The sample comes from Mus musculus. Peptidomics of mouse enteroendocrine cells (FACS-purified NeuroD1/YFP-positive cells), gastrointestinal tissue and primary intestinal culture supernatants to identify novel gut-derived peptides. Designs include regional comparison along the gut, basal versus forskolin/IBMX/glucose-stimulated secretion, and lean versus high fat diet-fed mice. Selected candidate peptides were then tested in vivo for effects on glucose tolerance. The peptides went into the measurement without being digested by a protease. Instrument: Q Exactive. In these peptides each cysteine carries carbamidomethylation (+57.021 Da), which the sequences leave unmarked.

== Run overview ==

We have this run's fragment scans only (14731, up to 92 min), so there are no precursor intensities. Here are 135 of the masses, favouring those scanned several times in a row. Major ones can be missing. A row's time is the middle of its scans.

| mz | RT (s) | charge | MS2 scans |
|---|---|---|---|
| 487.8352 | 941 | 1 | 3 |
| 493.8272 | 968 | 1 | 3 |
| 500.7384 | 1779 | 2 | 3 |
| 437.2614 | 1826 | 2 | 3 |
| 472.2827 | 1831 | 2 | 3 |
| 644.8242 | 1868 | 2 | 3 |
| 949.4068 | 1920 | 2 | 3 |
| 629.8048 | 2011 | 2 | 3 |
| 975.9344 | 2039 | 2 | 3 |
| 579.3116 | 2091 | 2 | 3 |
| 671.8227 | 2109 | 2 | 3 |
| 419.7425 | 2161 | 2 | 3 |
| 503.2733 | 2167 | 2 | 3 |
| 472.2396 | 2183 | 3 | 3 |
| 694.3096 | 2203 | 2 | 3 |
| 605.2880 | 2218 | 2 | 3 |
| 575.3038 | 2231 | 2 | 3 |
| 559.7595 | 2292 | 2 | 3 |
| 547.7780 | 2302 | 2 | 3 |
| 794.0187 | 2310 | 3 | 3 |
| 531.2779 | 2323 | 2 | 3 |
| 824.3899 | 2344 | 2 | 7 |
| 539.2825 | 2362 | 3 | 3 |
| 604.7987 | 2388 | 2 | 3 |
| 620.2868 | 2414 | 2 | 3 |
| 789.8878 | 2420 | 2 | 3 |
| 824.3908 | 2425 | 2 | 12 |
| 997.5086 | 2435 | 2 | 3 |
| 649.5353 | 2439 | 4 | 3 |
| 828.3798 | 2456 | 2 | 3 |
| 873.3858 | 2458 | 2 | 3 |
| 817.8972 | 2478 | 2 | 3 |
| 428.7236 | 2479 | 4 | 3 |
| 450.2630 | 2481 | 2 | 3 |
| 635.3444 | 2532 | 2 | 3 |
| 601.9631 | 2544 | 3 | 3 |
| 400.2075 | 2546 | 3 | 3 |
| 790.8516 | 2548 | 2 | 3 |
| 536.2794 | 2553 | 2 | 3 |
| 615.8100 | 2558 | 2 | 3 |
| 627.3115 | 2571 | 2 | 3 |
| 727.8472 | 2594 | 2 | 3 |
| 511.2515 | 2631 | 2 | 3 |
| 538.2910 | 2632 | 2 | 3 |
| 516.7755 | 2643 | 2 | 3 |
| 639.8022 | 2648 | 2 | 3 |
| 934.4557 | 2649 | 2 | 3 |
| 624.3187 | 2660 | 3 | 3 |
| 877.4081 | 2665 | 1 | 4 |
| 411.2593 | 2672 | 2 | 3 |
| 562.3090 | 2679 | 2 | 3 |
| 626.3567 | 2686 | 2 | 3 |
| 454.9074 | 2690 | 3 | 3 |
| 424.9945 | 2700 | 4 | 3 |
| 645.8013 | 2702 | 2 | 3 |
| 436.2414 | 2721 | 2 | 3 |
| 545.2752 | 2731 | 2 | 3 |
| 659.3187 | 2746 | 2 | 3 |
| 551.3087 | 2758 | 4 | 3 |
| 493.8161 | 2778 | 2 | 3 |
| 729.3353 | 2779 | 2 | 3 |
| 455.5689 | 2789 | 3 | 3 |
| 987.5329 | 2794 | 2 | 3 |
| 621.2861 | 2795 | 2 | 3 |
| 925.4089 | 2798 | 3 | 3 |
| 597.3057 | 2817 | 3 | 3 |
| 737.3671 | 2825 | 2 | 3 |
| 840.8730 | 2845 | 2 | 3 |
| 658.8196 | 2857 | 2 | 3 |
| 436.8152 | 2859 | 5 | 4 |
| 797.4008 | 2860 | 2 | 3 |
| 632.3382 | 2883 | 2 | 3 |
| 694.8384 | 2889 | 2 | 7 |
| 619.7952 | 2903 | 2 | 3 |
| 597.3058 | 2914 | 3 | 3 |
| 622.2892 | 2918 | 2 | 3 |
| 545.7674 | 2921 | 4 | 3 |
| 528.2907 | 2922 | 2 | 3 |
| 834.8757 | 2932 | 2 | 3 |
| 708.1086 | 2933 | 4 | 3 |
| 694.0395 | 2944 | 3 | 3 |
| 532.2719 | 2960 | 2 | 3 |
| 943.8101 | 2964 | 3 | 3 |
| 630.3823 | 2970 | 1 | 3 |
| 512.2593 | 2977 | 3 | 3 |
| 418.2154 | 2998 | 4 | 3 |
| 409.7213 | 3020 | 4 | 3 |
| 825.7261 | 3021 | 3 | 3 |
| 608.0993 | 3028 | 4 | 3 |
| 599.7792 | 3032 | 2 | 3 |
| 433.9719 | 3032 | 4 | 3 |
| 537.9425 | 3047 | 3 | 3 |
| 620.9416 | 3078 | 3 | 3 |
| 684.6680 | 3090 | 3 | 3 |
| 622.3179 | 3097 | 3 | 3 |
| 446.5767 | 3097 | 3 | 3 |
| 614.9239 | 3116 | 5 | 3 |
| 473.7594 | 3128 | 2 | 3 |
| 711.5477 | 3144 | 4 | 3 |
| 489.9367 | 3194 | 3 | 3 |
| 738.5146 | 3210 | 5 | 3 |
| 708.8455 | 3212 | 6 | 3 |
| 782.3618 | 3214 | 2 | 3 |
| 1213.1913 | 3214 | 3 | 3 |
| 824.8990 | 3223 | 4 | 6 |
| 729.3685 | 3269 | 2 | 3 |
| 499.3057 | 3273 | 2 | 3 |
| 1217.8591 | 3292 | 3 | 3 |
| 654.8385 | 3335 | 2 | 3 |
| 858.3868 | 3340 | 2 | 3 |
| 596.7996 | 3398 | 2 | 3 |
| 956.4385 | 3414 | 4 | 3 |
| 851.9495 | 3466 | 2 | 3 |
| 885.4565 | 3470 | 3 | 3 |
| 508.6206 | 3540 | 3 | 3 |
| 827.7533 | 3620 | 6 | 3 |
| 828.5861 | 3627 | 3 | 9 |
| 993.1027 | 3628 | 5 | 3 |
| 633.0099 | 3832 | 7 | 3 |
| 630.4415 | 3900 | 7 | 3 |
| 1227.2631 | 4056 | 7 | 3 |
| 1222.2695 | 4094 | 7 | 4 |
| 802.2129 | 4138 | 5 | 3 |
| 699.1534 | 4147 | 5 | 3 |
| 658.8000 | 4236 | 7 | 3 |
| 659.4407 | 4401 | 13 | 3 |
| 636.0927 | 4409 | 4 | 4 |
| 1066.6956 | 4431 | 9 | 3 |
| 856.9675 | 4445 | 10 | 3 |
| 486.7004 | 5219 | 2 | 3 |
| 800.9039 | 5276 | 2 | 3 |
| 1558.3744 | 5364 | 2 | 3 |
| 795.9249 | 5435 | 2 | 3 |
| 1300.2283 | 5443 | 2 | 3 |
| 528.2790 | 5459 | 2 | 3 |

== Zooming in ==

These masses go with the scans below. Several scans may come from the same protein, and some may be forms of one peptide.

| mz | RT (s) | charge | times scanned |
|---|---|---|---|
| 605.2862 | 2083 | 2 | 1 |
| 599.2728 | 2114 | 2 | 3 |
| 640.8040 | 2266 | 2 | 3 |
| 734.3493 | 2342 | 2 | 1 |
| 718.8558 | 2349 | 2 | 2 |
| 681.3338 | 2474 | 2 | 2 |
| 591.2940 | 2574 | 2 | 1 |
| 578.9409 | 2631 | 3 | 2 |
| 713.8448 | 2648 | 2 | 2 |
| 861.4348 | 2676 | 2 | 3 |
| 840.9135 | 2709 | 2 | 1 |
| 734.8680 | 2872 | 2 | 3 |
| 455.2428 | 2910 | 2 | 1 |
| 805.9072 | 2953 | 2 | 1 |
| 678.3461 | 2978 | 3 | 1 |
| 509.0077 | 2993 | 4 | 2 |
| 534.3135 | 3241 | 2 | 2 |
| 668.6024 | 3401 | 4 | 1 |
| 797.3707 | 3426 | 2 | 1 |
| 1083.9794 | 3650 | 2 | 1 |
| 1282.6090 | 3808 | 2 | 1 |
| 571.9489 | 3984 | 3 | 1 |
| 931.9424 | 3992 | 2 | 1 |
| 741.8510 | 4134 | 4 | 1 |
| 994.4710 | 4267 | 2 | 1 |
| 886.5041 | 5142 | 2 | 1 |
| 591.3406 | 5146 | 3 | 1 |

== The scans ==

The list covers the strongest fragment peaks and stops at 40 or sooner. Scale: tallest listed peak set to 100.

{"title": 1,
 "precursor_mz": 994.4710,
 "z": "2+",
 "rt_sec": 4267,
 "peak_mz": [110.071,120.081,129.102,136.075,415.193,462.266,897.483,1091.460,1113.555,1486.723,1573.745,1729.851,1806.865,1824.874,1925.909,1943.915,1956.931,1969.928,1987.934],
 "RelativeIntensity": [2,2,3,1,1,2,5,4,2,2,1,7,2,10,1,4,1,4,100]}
Fragment ions: 897.483 y7 | 1113.555 y9 | 1486.723 y12 | 1573.745 y13 | 1729.851 y14 | 415.193 b3 | 1091.460 b9 | 1806.865 b15 | 1987.934 parent | 120.081 F immonium | 136.075 Y immonium
Match: [Acetyl]-TDRSPFETDMLTLTRY
ID confidence: probable, 90%

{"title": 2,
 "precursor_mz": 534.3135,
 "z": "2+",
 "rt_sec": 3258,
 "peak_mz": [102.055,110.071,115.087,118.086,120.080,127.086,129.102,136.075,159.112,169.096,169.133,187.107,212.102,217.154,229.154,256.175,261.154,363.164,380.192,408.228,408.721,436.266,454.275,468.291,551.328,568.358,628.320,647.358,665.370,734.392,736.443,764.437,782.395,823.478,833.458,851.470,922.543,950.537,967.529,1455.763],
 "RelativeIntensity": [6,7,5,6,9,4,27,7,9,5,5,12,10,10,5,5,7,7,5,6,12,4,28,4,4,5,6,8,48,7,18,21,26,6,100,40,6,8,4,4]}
Fragment ions: 118.086 y1 | 217.154 y2 | 256.175 b2 | 454.275 b4 | 551.328 b5 | 665.370 b6 | 764.437 b7 | 851.470 b8 | 950.537 b9 | 436.266 b4-H2O | 647.358 b6-H2O | 833.458 b8-H2O | 736.443 a7 | 823.478 a8 | 922.543 a9 | 159.112 int(VS-CO) | 169.096 int(VS-H2O) | 187.107 int(VS) | 212.102 int(PN)
Match: RVPTPNVSVV
ID confidence: probable, 90%

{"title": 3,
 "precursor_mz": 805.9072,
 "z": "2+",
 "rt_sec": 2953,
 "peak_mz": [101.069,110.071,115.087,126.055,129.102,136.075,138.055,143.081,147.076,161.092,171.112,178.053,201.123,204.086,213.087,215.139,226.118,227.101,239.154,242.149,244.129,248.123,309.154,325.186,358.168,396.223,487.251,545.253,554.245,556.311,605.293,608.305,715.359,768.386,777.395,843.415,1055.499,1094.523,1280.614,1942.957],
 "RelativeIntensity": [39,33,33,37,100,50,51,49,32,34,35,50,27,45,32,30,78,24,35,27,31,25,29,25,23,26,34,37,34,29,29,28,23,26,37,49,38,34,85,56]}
Fragment ions: 161.092 y2 | 556.311 y7 | 768.386 y9 | 201.123 b2 | 487.251 b5 | 715.359 b7 | 843.415 b8 | 1055.499 b10 | 1280.614 b13 | 143.081 y2-H2O | 226.118 int(PGA) | 242.149 int(AVA) | 325.186 int(PGAV) | 396.223 int(PGAVA)
Match: ISSAQLDQPDPGAVAAA
ID confidence: probable, 90%

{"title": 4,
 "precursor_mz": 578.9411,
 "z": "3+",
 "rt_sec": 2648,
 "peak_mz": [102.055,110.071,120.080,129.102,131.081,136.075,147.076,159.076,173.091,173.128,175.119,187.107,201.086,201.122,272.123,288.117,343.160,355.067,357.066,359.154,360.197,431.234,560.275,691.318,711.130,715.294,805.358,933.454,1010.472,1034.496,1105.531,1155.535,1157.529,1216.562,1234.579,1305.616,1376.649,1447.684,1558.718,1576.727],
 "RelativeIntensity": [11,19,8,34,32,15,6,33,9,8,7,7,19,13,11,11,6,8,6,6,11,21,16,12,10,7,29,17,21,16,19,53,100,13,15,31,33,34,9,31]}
Fragment ions: 175.119 y1 | 360.197 y4 | 431.234 y5 | 560.275 y6 | 691.318 y7 | 805.358 y8 | 933.454 y9 | 1034.496 y10 | 1105.531 y11 | 1234.579 y12 | 1305.616 y13 | 1376.649 y14 | 1447.684 y15 | 1576.727 y16 | 159.076 b2 | 288.117 b3 | 359.154 b4 | 1216.562 y12-H2O | 1558.718 y16-H2O | 1157.529 b12-H2O | 131.081 a2 | 173.091 int(AT) | 201.086 int(AE) | 272.123 int(AEA) | 343.160 int(AEAA) | 102.055 E immonium
Match: SAEAAAEATKNMEAGAGR
ID confidence: secure, 99%

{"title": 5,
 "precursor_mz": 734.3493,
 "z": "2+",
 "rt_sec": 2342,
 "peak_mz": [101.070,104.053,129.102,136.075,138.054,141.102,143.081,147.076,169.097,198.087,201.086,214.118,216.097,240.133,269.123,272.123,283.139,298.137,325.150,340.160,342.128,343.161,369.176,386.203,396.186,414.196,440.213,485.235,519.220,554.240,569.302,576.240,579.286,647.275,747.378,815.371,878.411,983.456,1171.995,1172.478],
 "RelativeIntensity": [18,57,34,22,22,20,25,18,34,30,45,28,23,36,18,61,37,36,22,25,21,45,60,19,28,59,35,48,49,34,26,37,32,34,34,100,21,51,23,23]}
Fragment ions: 519.220 y5 | 576.240 y6 | 647.275 y7 | 815.371 y9 | 983.456 y11 | 201.086 b2 | 272.123 b3 | 343.161 b4 | 414.196 b5 | 485.235 b6 | 325.150 b4-H2O | 396.186 b5-H2O | 386.203 a5 | 141.102 int(AP-CO) | 143.081 int(AA) | 169.097 int(AP) | 214.118 int(AAA) | 240.133 int(AAP) | 283.139 int(PGQ) | 340.160 int(GPGQ) | 101.070 Q immonium | 104.053 M immonium
Match: AEAAAAPAPAAGPGQMS
ID confidence: secure, 99%

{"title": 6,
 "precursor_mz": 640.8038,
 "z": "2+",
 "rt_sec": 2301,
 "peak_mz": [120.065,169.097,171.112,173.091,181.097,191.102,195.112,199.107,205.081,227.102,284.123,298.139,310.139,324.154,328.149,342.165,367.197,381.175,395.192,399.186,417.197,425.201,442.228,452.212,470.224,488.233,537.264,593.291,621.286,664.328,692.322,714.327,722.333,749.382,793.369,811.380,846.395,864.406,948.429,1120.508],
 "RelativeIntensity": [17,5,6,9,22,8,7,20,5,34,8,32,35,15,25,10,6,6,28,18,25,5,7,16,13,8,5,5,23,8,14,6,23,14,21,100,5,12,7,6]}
Fragment ions: 120.065 y1 | 191.102 y2 | 417.197 y4 | 488.233 y5 | 714.327 y7 | 811.380 y8 | 470.224 b5 | 664.328 b7 | 793.369 b8 | 864.406 b9 | 173.091 y2-H2O | 399.186 y4-H2O | 1120.508 y11-H2O | 452.212 b5-H2O | 846.395 b9-H2O | 442.228 a5 | 169.097 int(AP) | 171.112 int(PT-CO) | 181.097 int(PT-H2O) | 195.112 int(PP) | 199.107 int(PT) | 227.102 int(EP) | 298.139 int(PEA) | 310.139 int(PTE-H2O) | 324.154 int(EPP) | 328.149 int(PTE) | 395.192 int(PPEA) | 425.201 int(PTEP) | 621.286 int(PPEAPE)
Match: AAPTEPPEAPEAT
ID confidence: secure, 99%

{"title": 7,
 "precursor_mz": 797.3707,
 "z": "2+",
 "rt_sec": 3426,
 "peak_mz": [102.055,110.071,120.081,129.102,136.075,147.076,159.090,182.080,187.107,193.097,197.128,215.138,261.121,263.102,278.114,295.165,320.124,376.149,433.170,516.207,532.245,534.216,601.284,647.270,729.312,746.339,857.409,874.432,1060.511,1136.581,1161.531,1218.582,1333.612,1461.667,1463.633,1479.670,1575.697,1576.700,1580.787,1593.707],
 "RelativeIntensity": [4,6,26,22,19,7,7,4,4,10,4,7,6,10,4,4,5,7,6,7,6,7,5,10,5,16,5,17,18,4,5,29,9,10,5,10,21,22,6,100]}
Fragment ions: 532.245 y4 | 647.270 y5 | 746.339 y6 | 874.432 y7 | 1060.511 y8 | 1333.612 y11 | 261.121 b2 | 376.149 b3 | 433.170 b4 | 534.216 b5 | 1218.582 b10 | 1461.667 b12 | 729.312 y6-NH3 | 857.409 y7-NH3 | 516.207 b5-H2O | 601.284 b10-NH3^2 | 263.102 int(FD) | 320.124 int(FDG) | 102.055 E immonium | 120.081 F immonium | 159.090 W immonium
Match: [Acetyl]-AFDGTWKVDRNEN
ID confidence: secure, 99%

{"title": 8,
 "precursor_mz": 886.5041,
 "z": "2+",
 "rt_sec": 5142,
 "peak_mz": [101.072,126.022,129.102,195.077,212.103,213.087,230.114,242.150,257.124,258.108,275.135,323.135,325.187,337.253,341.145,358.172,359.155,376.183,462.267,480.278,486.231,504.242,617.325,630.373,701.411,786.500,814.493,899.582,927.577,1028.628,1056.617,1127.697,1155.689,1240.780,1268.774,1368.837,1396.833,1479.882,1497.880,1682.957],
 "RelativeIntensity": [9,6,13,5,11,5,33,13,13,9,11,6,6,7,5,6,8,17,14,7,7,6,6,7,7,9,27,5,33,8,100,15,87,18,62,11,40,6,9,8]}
Fragment ions: 275.135 y3 | 376.183 y4 | 504.242 y5 | 617.325 y6 | 630.373 b6 | 701.411 b7 | 814.493 b8 | 927.577 b9 | 1056.617 b10 | 1155.689 b11 | 1268.774 b12 | 1396.833 b13 | 1497.880 b14 | 1682.957 b16 | 257.124 y3-H2O | 258.108 y3-NH3 | 358.172 y4-H2O | 359.155 y4-NH3 | 486.231 y5-H2O | 1479.882 b14-H2O | 786.500 a8 | 899.582 a9 | 1028.628 a10 | 1127.697 a11 | 1240.780 a12 | 1368.837 a13 | 212.103 int(QT-H2O) | 230.114 int(QT) | 242.150 int(LQ) | 101.072 Q immonium
Match: AAAIFRAILEVLQTQGA
ID confidence: secure, 99%

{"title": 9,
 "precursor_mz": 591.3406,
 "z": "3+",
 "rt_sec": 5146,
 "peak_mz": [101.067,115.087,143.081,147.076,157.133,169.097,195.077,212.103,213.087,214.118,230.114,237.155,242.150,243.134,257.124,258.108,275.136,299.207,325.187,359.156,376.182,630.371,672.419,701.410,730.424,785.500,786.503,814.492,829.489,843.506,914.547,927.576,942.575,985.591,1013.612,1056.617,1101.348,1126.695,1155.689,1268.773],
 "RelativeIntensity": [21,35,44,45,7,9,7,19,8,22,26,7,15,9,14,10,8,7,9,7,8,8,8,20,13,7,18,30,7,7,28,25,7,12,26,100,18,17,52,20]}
Same neutral mass as scan 8, in a different charge state and at about the same time. Shared peaks include scan 8's b7, b8, b9, b10, b11, b12, y3 and y4.
Fragment ions: 147.076 y2 | 275.136 y3 | 376.182 y4 | 143.081 b2 | 214.118 b3 | 630.371 b6 | 701.410 b7 | 814.492 b8 | 927.576 b9 | 1056.617 b10 | 1155.689 b11 | 1268.773 b12 | 257.124 y3-H2O | 258.108 y3-NH3 | 359.156 y4-NH3 | 115.087 a2 | 786.503 a8 | 212.103 int(QT-H2O) | 230.114 int(QT) | 242.150 int(LQ) | 243.134 int(LE)
Match: AAAIFRAILEVLQTQGA
ID confidence: secure, 99%

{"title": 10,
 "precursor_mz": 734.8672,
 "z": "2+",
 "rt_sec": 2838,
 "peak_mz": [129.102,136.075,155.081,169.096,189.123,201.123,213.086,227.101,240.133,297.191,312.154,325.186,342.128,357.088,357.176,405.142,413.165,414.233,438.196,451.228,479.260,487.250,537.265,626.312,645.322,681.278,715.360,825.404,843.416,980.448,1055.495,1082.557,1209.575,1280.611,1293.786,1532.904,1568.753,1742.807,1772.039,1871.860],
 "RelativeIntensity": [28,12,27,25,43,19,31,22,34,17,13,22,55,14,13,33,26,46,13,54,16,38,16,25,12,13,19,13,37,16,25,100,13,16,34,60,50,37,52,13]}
Compared with scan 3, this peptide measures about 142.08 Da lighter. Shared peaks include that scan's b2, b5, b7, b8, b10 and b13. Moved by the same mass: scan 3's y7 to 414.233 (y5 here), y9 to 626.312 (y7 here).
Fragment ions: 189.123 y2 | 414.233 y5 | 626.312 y7 | 201.123 b2 | 487.250 b5 | 715.360 b7 | 843.416 b8 | 1055.495 b10 | 1209.575 b12 | 1280.611 b13 | 825.404 b8-H2O | 325.186 int(PGAV) | 357.176 int(QLD) | 438.196 int(QPDP) | 537.265 int(PDPGAV)
Match: ISSAQLDQPDPGAVA
ID confidence: secure, 99%

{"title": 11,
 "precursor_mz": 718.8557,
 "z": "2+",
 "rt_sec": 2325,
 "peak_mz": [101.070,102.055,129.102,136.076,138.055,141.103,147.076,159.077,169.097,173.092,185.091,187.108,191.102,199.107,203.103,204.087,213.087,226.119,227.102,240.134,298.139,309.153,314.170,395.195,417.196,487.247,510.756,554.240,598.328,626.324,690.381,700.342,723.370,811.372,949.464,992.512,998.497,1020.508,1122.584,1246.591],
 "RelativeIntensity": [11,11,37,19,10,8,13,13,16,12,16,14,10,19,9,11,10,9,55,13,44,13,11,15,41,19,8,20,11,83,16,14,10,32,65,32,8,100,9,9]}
Relative to scan 6, this peptide measures about 156.10 Da heavier. Shared peaks include scan 6's y2, y4 and y8. Shifted by that mass: scan 6's b5 to 626.324 (b6 here), b8 to 949.464 (b9 here), b9 to 1020.508 (b10 here).
Fragment ions: 191.102 y2 | 417.196 y4 | 811.372 y8 | 626.324 b6 | 723.370 b7 | 949.464 b9 | 1020.508 b10 | 510.756 b10^2 | 1246.591 b12 | 102.055 y1-H2O | 173.092 y2-H2O | 598.328 a6 | 992.512 a10 | 141.103 int(AP-CO) | 169.097 int(AP) | 199.107 int(PT) | 227.102 int(EP) | 240.134 int(AAP) | 298.139 int(PEA)
Match: RAAPTEPPEAPEAT
ID confidence: probable, 90%

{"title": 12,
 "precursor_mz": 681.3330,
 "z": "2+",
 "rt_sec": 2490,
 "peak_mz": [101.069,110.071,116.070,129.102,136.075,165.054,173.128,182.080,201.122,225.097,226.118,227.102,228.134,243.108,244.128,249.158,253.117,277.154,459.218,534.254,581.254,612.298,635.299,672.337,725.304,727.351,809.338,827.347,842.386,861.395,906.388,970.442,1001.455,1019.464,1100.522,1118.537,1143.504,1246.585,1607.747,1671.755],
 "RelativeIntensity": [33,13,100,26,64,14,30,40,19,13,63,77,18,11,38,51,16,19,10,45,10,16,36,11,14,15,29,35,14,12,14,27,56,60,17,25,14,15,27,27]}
Fragment ions: 116.070 y1 | 244.128 y2 | 727.351 y7 | 842.386 y8 | 277.154 b2 | 635.299 b5 | 861.395 b7 | 1019.464 b9 | 1118.537 b10 | 1246.585 b11 | 226.118 y2-H2O | 227.102 y2-NH3 | 612.298 y6-H2O | 534.254 y10-H2O^2 | 1001.455 b9-H2O | 1100.522 b10-H2O | 249.158 a2 | 173.128 int(TV-CO) | 201.122 int(TV) | 228.134 int(VQ) | 136.075 Y immonium
Match: IYDKDPEGTVQP
ID confidence: secure, 99%

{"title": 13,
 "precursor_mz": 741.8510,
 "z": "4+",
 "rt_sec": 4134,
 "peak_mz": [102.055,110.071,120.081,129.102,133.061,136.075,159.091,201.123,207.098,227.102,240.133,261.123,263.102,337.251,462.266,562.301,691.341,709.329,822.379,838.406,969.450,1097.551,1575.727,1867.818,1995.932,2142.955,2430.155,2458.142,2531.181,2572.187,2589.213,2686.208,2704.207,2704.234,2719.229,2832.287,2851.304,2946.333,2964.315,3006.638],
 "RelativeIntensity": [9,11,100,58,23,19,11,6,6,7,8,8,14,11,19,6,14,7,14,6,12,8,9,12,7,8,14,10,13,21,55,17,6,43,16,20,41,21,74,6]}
Against scan 7, this peptide measures about 1370.65 Da heavier. The peaks in common include scan 7's b2. Moved by the same mass: scan 7's b12 to 2832.287 (b23 here), y11 to 2704.234 (y22 here).
Fragment ions: 133.061 y1 | 562.301 y5 | 691.341 y6 | 822.379 y7 | 969.450 y8 | 1097.551 y9 | 2589.213 y21 | 2704.234 y22 | 2851.304 y23 | 261.123 b2 | 1575.727 b13 | 1867.818 b15 | 1995.932 b16 | 2142.955 b17 | 2531.181 b20 | 2719.229 b22 | 2832.287 b23 | 2572.187 y21-NH3 | 2686.208 y22-H2O | 263.102 int(FD) | 102.055 E immonium | 120.081 F immonium | 136.075 Y immonium | 159.091 W immonium
Match: [Acetyl]-AFDGTWKVDRNENYEKFMEKMGIN
ID confidence: probable, 90%

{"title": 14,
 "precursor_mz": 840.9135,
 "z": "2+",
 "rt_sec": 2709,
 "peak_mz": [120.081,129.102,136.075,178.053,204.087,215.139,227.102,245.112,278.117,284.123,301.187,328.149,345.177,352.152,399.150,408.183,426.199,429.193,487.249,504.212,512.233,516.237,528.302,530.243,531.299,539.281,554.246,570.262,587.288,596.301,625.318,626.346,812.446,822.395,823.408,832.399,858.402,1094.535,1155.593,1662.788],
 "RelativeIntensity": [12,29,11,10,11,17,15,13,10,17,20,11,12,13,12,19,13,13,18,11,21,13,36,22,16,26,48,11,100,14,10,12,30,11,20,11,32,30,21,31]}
Fragment ions: 587.288 y5 | 858.402 y8 | 245.112 b2 | 823.408 b7 | 1094.535 b10 | 596.301 b11^2 | 570.262 y5-NH3 | 227.102 b2-H2O | 328.149 b3-H2O | 429.193 b4-H2O | 530.243 b5-H2O | 832.399 parent-NH3^2 | 426.199 int(VDPN) | 120.081 F immonium
Match: [Acetyl]-TTTTTFKGVDPNSRN
ID confidence: probable, 90%

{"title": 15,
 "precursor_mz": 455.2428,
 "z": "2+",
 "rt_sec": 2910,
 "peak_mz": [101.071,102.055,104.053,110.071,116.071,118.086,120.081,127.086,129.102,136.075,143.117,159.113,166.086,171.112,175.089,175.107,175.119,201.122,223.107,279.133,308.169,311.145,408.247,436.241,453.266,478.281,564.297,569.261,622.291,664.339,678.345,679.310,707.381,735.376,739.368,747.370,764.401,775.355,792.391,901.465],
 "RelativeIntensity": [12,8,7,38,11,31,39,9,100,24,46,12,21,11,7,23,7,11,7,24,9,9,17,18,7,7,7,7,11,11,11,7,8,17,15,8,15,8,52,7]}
Fragment ions: 118.086 y1 | 175.107 y2 | 569.261 y6 | 739.368 y8 | 171.112 b2 | 478.281 b5 | 664.339 b7 | 735.376 b8 | 792.391 b9 | 143.117 a2 | 707.381 a8 | 764.401 a9 | 308.169 int(GIH) | 102.055 E immonium | 110.071 H immonium
Match: GLGIHGEAGV
ID confidence: secure, 99%

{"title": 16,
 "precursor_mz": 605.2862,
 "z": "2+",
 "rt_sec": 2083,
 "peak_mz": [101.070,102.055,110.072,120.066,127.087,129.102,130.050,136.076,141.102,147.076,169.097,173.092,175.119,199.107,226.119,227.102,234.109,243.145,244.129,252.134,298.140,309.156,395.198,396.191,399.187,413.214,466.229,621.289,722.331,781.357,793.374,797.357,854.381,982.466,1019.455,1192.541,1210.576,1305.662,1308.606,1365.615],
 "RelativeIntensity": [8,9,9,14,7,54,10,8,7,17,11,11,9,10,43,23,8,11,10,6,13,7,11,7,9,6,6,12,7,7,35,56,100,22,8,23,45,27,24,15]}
Against scan 6, the neutral mass is about 71.04 Da lighter. The peaks in common include scan 6's y1. Moved by the same mass: scan 6's b5 to 399.187 (b4 here), b8 to 722.331 (b7 here), b9 to 793.374 (b8 here).
Fragment ions: 120.066 y1 | 169.097 b2 | 399.187 b4 | 722.331 b7 | 793.374 b8 | 1019.455 b10 | 102.055 y1-H2O | 173.092 y2-H2O | 252.134 b3-H2O | 141.102 a2
Match: APTEPPEAPEAT
ID confidence: secure, 99%

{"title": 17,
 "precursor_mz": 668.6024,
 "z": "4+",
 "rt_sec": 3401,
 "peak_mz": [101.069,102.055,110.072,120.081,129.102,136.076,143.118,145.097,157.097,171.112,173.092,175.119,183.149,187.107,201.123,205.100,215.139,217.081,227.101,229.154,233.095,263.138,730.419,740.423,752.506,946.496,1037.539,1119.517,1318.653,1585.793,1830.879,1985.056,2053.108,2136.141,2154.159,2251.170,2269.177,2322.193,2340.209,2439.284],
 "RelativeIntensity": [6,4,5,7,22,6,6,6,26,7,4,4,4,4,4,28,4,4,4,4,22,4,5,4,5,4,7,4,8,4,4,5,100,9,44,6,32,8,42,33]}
Fragment ions: 175.119 y1 | 730.419 y6 | 946.496 y8 | 2053.108 y17 | 2154.159 y18 | 2269.177 y19 | 2340.209 y20 | 2439.284 y21 | 233.095 b2 | 2136.141 y18-H2O | 2251.170 y19-H2O | 2322.193 y20-H2O | 205.100 a2 | 143.118 int(VA-CO) | 171.112 int(VA) | 217.081 int(DT) | 227.101 int(PE) | 102.055 E immonium
Match: TMVADTPENLRLKQQSELQSQVR
ID confidence: probable, 90%

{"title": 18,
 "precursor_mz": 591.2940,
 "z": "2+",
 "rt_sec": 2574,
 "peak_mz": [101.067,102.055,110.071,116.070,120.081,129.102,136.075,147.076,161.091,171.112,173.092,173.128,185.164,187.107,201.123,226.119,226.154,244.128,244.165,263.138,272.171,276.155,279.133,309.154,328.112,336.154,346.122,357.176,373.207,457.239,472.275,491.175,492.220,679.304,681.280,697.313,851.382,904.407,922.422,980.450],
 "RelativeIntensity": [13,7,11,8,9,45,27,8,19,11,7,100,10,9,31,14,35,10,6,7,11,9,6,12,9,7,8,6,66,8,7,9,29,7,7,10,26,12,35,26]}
Fragment ions: 161.091 y2 | 357.176 b3 | 697.313 b6 | 851.382 b8 | 922.422 b9 | 679.304 b6-H2O | 904.407 b9-H2O
Match: QLDQPDPGAVAA
ID confidence: probable, 90%

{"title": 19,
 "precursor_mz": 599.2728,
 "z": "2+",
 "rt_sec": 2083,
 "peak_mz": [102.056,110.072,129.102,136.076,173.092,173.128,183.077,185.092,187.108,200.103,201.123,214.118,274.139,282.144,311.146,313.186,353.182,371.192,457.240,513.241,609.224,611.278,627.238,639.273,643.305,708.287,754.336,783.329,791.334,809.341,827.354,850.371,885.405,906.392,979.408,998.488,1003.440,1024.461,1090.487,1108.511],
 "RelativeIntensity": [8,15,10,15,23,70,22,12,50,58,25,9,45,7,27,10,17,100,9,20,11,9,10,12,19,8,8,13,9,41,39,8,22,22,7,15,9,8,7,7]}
Fragment ions: 274.139 y3 | 371.192 y4 | 201.123 b2 | 639.273 b6 | 827.354 b8 | 353.182 y4-H2O | 850.371 y9-H2O | 979.408 y10-H2O | 809.341 b8-H2O | 906.392 b9-H2O | 1003.440 b10-H2O | 1090.487 b11-H2O | 173.128 a2 | 611.278 a6 | 185.092 int(PS) | 282.144 int(PPS) | 102.056 E immonium | 110.072 H immonium
Match: SLEGDHSTPPSA
ID confidence: probable, 90%

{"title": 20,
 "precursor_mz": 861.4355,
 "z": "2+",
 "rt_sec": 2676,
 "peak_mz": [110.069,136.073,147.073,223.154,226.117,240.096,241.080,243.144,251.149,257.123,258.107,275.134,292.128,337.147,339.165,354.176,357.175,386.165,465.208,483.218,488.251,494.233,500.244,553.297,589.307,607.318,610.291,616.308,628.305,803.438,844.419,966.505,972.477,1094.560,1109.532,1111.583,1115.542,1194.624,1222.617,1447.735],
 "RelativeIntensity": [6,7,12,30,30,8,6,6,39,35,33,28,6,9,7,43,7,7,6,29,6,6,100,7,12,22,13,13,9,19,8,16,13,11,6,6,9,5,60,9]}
Fragment ions: 275.134 y2 | 500.244 y4 | 628.305 y5 | 1115.542 y9 | 251.149 b2 | 607.318 b6 | 803.438 b8 | 966.505 b9 | 1094.560 b10 | 1222.617 b11 | 1447.735 b13 | 257.123 y2-H2O | 258.107 y2-NH3 | 386.165 y3-NH3 | 483.218 y4-NH3 | 589.307 b6-H2O | 223.154 a2 | 1194.624 a11 | 226.117 int(QP) | 292.128 int(YQ) | 354.176 int(QQP) | 357.175 int(PTSA) | 488.251 int(PVYQ) | 553.297 int(PTSAPV) | 616.308 int(PVYQQ) | 110.069 H immonium
Match: HIPTSAPVYQQPQQQ
ID confidence: secure, 99%

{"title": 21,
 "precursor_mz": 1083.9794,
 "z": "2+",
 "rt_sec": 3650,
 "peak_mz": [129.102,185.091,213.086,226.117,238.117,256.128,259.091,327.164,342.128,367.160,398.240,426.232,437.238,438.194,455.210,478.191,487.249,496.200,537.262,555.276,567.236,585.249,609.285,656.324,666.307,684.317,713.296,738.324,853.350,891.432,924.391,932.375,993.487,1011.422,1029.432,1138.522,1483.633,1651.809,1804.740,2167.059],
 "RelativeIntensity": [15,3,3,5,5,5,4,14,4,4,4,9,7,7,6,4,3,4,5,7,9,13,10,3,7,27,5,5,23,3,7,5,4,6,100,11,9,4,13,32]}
Fragment ions: 932.375 y9 | 1029.432 y10 | 1483.633 y14 | 259.091 b2 | 585.249 b6 | 684.317 b7 | 1138.522 b11 | 1011.422 y10-H2O | 496.200 b5-H2O | 567.236 b6-H2O | 666.307 b7-H2O | 656.324 a7 | 185.091 int(PS) | 213.086 int(PD) | 238.117 int(PSA-H2O) | 256.128 int(PSA) | 327.164 int(PSAA) | 342.128 int(PDE) | 426.232 int(PSAAV) | 437.238 int(EIPP) | 455.210 int(PDEI) | 609.285 int(PPLEGD)
Match: EEPSAAVPDEIPPLEGDEDAS
ID confidence: probable, 90%

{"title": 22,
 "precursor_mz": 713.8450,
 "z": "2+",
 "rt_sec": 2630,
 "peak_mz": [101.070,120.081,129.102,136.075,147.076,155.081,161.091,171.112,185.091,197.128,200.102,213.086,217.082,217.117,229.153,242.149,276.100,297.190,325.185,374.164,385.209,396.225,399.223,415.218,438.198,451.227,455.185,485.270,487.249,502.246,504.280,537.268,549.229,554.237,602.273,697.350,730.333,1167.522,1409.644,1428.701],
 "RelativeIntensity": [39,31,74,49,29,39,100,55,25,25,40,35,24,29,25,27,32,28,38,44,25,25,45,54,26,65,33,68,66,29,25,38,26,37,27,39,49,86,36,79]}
Against scan 18, this peptide measures about 245.10 Da heavier. Shared peaks include that scan's y2. Moved by the same mass: that scan's b3 to 602.273 (b6 here), b9 to 1167.522 (b12 here).
Fragment ions: 161.091 y2 | 485.270 y6 | 697.350 y8 | 374.164 b4 | 487.249 b5 | 602.273 b6 | 730.333 b7 | 1167.522 b12 | 242.149 y3-H2O | 147.076 a2 | 325.185 int(PGAV) | 396.225 int(PGAVA) | 438.198 int(QPDP) | 537.268 int(PDPGAV) | 101.070 Q immonium
Match: SSAQLDQPDPGAVAA
ID confidence: secure, 99%

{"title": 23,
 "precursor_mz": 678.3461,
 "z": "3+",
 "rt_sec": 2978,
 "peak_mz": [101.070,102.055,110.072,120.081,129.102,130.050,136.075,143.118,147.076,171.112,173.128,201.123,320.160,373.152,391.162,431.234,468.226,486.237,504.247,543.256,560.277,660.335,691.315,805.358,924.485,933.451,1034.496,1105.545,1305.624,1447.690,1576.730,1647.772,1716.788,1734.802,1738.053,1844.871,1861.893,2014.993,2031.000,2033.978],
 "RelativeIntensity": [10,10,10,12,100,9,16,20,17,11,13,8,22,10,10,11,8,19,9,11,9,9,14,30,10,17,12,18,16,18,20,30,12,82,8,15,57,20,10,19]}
Relative to scan 4, this peptide measures about 298.22 Da heavier. Shared peaks include that scan's y7, y8, y9, y10, y11, y13, y15 and y16.
Fragment ions: 431.234 y5 | 560.277 y6 | 691.315 y7 | 805.358 y8 | 933.451 y9 | 1034.496 y10 | 1105.545 y11 | 1305.624 y13 | 1447.690 y15 | 1576.730 y16 | 1647.772 y17 | 1734.802 y18 | 171.112 b2 | 543.256 y6-NH3 | 1716.788 y18-H2O | 1844.871 y19-H2O | 143.118 a2 | 102.055 E immonium
Match: AVKSAEAAAEATKNMEAGAGR
ID confidence: probable, 90%

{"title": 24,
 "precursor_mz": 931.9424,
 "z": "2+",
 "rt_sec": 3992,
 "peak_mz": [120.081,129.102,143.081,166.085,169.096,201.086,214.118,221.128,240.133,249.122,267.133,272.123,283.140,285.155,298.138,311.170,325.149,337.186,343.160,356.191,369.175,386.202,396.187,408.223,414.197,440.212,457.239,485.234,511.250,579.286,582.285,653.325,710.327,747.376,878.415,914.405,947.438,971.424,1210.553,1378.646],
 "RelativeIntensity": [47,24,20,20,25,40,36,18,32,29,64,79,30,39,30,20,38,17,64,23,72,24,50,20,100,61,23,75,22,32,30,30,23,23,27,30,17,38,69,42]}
Relative to scan 5, the neutral mass is about 395.19 Da heavier. Recurring here: scan 5's b2, b3, b4, b5 and b6. Moved by the same mass: scan 5's y5 to 914.405 (y8 here), y6 to 971.424 (y9 here), y9 to 1210.553 (y12 here), y11 to 1378.646 (y14 here).
Fragment ions: 166.085 y1 | 267.133 y2 | 914.405 y8 | 971.424 y9 | 1210.553 y12 | 1378.646 y14 | 201.086 b2 | 272.123 b3 | 343.160 b4 | 414.197 b5 | 485.234 b6 | 582.285 b7 | 653.325 b8 | 249.122 y2-H2O | 325.149 b4-H2O | 396.187 b5-H2O | 386.202 a5 | 457.239 a6 | 143.081 int(AA) | 169.096 int(AP) | 214.118 int(AAA) | 240.133 int(AAP) | 283.140 int(PGQ) | 285.155 int(AAAA) | 311.170 int(AAAP) | 337.186 int(APAP) | 408.223 int(PAPAA) | 120.081 F immonium
Match: AEAAAAPAPAAGPGQMSFTF
ID confidence: secure, 98%

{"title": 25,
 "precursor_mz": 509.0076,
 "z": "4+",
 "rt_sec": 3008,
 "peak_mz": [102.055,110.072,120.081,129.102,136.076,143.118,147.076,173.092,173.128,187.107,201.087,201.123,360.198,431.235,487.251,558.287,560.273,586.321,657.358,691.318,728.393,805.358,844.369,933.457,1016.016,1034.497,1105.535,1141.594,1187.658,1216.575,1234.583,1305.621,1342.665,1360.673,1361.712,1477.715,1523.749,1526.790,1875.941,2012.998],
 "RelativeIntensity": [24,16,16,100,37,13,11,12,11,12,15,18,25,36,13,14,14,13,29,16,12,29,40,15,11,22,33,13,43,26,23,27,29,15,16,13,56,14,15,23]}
The same neutral mass as scan 23, in a different charge state. Recurring here: that scan's y5, y6, y7, y8, y9, y10, y11 and y13.
Fragment ions: 360.198 y4 | 431.235 y5 | 560.273 y6 | 691.318 y7 | 805.358 y8 | 933.457 y9 | 1034.497 y10 | 1105.535 y11 | 1234.583 y12 | 1305.621 y13 | 586.321 b6 | 657.358 b7 | 728.393 b8 | 1216.575 y12-H2O | 143.118 a2 | 102.055 E immonium
Match: AVKSAEAAAEATKNMEAGAGR
ID confidence: secure, 99%

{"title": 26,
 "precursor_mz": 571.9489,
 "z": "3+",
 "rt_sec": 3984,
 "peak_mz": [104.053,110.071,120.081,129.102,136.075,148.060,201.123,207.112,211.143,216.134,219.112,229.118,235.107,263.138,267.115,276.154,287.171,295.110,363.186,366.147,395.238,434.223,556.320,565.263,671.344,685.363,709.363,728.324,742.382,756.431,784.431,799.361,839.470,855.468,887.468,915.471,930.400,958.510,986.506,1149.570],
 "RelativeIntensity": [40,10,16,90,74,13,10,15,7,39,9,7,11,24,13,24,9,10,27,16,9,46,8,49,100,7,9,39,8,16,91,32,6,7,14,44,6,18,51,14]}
Fragment ions: 148.060 y1 | 276.154 y2 | 363.186 y3 | 434.223 y4 | 565.263 y5 | 728.324 y6 | 799.361 y7 | 930.400 y8 | 556.320 b5 | 671.344 b6 | 784.431 b7 | 915.471 b8 | 986.506 b9 | 1149.570 b10 | 756.431 a7 | 887.468 a8 | 958.510 a9 | 201.123 int(DL-CO) | 207.112 int(AY-CO) | 216.134 int(SK) | 229.118 int(DL) | 235.107 int(AY) | 267.115 int(YM-CO) | 287.171 int(ASK) | 295.110 int(YM) | 366.147 int(MAY) | 104.053 M immonium | 136.075 Y immonium
Match: SNRVVDLMAYMASKE
ID confidence: secure, 99%

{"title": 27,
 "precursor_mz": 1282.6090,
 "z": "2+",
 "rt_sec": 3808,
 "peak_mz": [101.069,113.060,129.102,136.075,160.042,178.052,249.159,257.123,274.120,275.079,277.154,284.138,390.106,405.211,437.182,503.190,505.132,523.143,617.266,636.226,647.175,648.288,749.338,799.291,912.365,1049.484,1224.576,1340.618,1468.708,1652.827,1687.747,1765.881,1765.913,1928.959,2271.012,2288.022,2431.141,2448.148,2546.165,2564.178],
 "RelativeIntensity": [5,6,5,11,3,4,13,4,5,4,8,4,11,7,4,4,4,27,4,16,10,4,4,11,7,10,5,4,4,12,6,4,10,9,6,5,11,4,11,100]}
Fragment ions: 523.143 y5 | 636.226 y6 | 799.291 y7 | 912.365 y8 | 1224.576 y11 | 1687.747 y15 | 2288.022 y20 | 277.154 b2 | 405.211 b3 | 648.288 b5 | 749.338 b6 | 1049.484 b9 | 1340.618 b11 | 1468.708 b12 | 1652.827 b14 | 1765.913 b15 | 1928.959 b16 | 2431.141 b21 | 505.132 y5-H2O | 2271.012 y20-NH3 | 249.159 a2 | 2564.178 parent | 257.123 int(QQ) | 274.120 int(LC) | 275.079 int(CGG) | 390.106 int(CGGD) | 437.182 int(YLC) | 136.075 Y immonium
Match: YIQQDTKGDYQKALLYLCGGDD
ID confidence: secure, 99%

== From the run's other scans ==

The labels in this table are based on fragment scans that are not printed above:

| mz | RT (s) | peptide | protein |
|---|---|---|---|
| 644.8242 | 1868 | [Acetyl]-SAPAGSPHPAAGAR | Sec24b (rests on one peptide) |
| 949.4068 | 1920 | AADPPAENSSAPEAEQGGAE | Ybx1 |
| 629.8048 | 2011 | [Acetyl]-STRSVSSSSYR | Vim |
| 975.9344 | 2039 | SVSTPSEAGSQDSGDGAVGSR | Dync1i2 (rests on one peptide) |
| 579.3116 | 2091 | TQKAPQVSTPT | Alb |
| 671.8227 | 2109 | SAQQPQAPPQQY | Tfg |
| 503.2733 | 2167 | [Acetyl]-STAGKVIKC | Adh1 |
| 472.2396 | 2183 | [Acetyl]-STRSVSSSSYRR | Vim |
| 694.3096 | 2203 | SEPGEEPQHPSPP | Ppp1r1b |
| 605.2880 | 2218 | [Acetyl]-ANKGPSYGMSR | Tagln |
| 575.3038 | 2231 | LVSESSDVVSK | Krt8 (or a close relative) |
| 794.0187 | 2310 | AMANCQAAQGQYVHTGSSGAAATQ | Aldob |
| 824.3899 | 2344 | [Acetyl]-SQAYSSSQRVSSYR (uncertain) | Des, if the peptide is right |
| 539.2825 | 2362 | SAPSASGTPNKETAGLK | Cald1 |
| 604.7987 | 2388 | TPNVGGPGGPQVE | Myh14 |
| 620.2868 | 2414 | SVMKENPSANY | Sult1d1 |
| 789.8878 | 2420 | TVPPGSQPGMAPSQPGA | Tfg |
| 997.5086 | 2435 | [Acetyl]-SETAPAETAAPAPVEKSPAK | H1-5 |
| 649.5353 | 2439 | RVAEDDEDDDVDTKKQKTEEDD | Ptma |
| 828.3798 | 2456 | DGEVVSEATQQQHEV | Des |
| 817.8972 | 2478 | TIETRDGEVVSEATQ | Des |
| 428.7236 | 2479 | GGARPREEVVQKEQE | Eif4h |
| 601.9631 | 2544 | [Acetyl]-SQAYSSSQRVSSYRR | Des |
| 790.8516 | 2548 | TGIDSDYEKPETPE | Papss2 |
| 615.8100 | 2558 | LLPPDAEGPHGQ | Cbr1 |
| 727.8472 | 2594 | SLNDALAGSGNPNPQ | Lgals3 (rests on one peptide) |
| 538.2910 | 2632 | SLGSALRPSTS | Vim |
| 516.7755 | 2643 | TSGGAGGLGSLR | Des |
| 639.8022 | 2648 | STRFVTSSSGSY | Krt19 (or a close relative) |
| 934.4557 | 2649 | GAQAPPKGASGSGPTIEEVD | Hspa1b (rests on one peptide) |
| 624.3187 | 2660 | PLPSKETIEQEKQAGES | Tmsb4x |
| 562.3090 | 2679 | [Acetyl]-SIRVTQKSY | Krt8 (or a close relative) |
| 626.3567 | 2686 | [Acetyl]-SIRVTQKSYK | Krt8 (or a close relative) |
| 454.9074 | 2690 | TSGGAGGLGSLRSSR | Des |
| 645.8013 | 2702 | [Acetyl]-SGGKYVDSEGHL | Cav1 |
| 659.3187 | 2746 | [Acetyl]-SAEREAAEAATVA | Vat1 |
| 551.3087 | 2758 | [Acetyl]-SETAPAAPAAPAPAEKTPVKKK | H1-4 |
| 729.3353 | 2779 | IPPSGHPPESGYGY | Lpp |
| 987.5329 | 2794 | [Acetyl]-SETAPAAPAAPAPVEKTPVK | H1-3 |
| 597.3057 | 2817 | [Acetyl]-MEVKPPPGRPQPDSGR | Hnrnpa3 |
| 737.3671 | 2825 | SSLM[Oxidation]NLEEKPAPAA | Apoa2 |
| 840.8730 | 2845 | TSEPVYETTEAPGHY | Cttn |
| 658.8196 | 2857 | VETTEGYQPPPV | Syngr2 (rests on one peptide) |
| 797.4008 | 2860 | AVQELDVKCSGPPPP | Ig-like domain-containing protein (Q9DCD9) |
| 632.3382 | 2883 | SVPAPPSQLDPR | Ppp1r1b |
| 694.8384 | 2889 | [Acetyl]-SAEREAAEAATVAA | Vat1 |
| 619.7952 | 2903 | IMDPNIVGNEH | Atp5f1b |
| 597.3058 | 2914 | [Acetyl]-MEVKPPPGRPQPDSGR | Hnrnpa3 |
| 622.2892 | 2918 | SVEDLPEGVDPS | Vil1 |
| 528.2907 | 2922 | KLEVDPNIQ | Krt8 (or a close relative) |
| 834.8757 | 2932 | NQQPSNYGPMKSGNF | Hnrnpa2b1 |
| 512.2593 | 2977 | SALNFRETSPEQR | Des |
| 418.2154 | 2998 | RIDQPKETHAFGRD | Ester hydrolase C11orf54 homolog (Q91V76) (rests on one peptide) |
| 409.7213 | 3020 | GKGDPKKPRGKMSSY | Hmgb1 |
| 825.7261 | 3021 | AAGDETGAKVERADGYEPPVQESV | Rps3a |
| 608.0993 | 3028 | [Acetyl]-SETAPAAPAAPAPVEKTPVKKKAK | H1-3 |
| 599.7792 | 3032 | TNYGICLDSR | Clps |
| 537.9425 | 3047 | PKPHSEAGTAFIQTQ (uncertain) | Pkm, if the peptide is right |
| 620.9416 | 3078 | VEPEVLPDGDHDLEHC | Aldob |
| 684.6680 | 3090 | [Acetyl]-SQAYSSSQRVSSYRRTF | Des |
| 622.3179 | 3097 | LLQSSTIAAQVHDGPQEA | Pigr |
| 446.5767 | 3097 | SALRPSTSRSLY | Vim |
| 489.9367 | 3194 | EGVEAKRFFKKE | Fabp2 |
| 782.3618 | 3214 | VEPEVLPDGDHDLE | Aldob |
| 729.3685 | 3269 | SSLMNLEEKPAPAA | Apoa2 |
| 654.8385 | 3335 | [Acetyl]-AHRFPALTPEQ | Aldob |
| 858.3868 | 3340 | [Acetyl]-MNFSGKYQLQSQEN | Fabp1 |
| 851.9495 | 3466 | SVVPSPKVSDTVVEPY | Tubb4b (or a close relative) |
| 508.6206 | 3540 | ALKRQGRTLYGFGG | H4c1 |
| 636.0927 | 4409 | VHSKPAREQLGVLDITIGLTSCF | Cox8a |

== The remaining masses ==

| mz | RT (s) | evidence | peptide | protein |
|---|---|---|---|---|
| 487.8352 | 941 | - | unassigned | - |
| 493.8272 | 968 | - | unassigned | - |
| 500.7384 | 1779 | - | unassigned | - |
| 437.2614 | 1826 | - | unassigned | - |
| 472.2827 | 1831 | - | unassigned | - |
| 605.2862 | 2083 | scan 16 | APTEPPEAPEAT | Tkfc |
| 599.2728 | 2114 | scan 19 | SLEGDHSTPPSA | Anxa2 |
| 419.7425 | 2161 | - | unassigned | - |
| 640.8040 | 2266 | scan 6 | AAPTEPPEAPEAT | Tkfc |
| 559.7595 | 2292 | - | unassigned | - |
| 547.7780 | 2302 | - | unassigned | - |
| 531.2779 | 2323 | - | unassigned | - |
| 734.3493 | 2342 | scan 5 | AEAAAAPAPAAGPGQMS | Atp5f1d |
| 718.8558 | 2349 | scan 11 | RAAPTEPPEAPEAT | Tkfc |
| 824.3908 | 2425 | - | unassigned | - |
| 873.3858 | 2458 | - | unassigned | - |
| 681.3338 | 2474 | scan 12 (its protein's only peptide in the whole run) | IYDKDPEGTVQP | Crip2 (rests on one peptide) |
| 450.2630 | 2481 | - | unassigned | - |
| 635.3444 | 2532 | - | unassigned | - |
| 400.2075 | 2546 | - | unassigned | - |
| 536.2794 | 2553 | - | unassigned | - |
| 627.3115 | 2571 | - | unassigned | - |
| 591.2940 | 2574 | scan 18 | QLDQPDPGAVAA | Tkfc |
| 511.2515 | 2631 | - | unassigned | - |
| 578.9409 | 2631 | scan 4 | SAEAAAEATKNMEAGAGR | Tkfc |
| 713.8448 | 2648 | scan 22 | SSAQLDQPDPGAVAA | Tkfc |
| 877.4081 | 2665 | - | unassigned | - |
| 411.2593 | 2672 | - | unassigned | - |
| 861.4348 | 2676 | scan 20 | HIPTSAPVYQQPQQQ | Lasp1 |
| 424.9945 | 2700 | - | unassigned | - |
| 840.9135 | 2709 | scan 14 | [Acetyl]-TTTTTFKGVDPNSRN | Jpt1 |
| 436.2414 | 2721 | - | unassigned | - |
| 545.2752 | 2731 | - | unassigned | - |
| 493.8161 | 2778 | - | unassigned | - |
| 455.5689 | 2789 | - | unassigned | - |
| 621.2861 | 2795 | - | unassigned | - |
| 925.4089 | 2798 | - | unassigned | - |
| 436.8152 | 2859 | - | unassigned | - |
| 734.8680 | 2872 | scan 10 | ISSAQLDQPDPGAVA | Tkfc |
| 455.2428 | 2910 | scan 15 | GLGIHGEAGV | Tkfc |
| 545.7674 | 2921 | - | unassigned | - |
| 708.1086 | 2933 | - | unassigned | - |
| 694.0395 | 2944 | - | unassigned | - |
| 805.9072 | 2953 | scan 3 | ISSAQLDQPDPGAVAAA | Tkfc |
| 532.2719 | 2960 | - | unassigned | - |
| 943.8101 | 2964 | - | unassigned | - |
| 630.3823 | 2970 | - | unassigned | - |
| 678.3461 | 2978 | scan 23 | AVKSAEAAAEATKNMEAGAGR | Tkfc |
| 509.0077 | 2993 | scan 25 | AVKSAEAAAEATKNMEAGAGR | Tkfc |
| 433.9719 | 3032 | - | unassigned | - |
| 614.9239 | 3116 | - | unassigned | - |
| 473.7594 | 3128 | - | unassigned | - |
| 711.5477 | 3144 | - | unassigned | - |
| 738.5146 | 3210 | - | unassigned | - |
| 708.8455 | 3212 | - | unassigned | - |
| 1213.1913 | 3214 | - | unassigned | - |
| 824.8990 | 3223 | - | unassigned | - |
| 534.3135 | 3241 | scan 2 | RVPTPNVSVV | Gapdh (or a close relative) |
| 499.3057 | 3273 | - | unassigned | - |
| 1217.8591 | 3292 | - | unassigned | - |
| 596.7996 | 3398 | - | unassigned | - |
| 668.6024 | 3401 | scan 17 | TMVADTPENLRLKQQSELQSQVR | Lasp1 |
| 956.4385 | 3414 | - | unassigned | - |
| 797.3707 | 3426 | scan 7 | [Acetyl]-AFDGTWKVDRNEN | Fabp2 |
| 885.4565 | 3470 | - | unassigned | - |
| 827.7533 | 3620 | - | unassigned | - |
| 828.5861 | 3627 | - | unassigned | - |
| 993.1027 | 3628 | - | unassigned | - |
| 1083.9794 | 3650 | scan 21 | EEPSAAVPDEIPPLEGDEDAS | Hsp90ab1 |
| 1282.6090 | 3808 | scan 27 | YIQQDTKGDYQKALLYLCGGDD | Anxa2 |
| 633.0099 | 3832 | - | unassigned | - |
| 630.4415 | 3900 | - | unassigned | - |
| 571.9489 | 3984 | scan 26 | SNRVVDLMAYMASKE | Gapdh |
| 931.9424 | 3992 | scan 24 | AEAAAAPAPAAGPGQMSFTF | Atp5f1d |
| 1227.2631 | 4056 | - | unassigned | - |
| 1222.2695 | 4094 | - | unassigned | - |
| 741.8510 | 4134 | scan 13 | [Acetyl]-AFDGTWKVDRNENYEKFMEKMGIN | Fabp2 |
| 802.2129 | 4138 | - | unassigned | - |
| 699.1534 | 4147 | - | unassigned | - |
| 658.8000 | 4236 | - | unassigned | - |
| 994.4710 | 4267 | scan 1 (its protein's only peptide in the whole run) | [Acetyl]-TDRSPFETDMLTLTRY | Fbp2 (rests on one peptide) |
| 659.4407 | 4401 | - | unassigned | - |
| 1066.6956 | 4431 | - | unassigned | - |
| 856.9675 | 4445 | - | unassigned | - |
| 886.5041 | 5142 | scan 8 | AAAIFRAILEVLQTQGA | Tkfc |
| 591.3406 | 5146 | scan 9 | AAAIFRAILEVLQTQGA | Tkfc |
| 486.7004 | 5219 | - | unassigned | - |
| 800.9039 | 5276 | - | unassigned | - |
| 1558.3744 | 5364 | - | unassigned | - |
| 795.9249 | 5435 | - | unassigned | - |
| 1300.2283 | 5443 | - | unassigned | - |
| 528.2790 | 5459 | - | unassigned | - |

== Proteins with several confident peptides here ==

- Scans 2 and 26: 2 peptides of Glyceraldehyde-3-phosphate dehydrogenase (Gapdh, P16858). These scans cover residues 232-241 and 319-333 of its 333 residues. 1 of the peptides could also come from a close relative.
- Scans 3, 4, 6, 8, 9, 10, 11, 15, 16, 18, 22, 23 and 25: 11 peptides of Triokinase/FMN cyclase (Tkfc, Q8VC30). These scans cover residues 217-226, 351-364, 523-543 and 547-578 of its 578 residues.
- Scans 5 and 24: 2 peptides of ATP synthase F(1) complex subunit delta, mitochondrial (Atp5f1d, Q9D3D9). These scans cover residues 23-42 of its 168 residues.
- Scans 7 and 13: 2 peptides of Fatty acid-binding protein, intestinal (Fabp2, P55050). These scans cover residues 2-25 of its 132 residues.
- Scans 17 and 20: 2 peptides of LIM and SH3 domain protein 1 (Lasp1, Q61792). These scans cover residues 63-85 and 165-179 of its 263 residues.
- Scans 19 and 27: 2 peptides of Annexin A2 (Anxa2, P07356). These scans cover residues 12-23 and 318-339 of its 339 residues.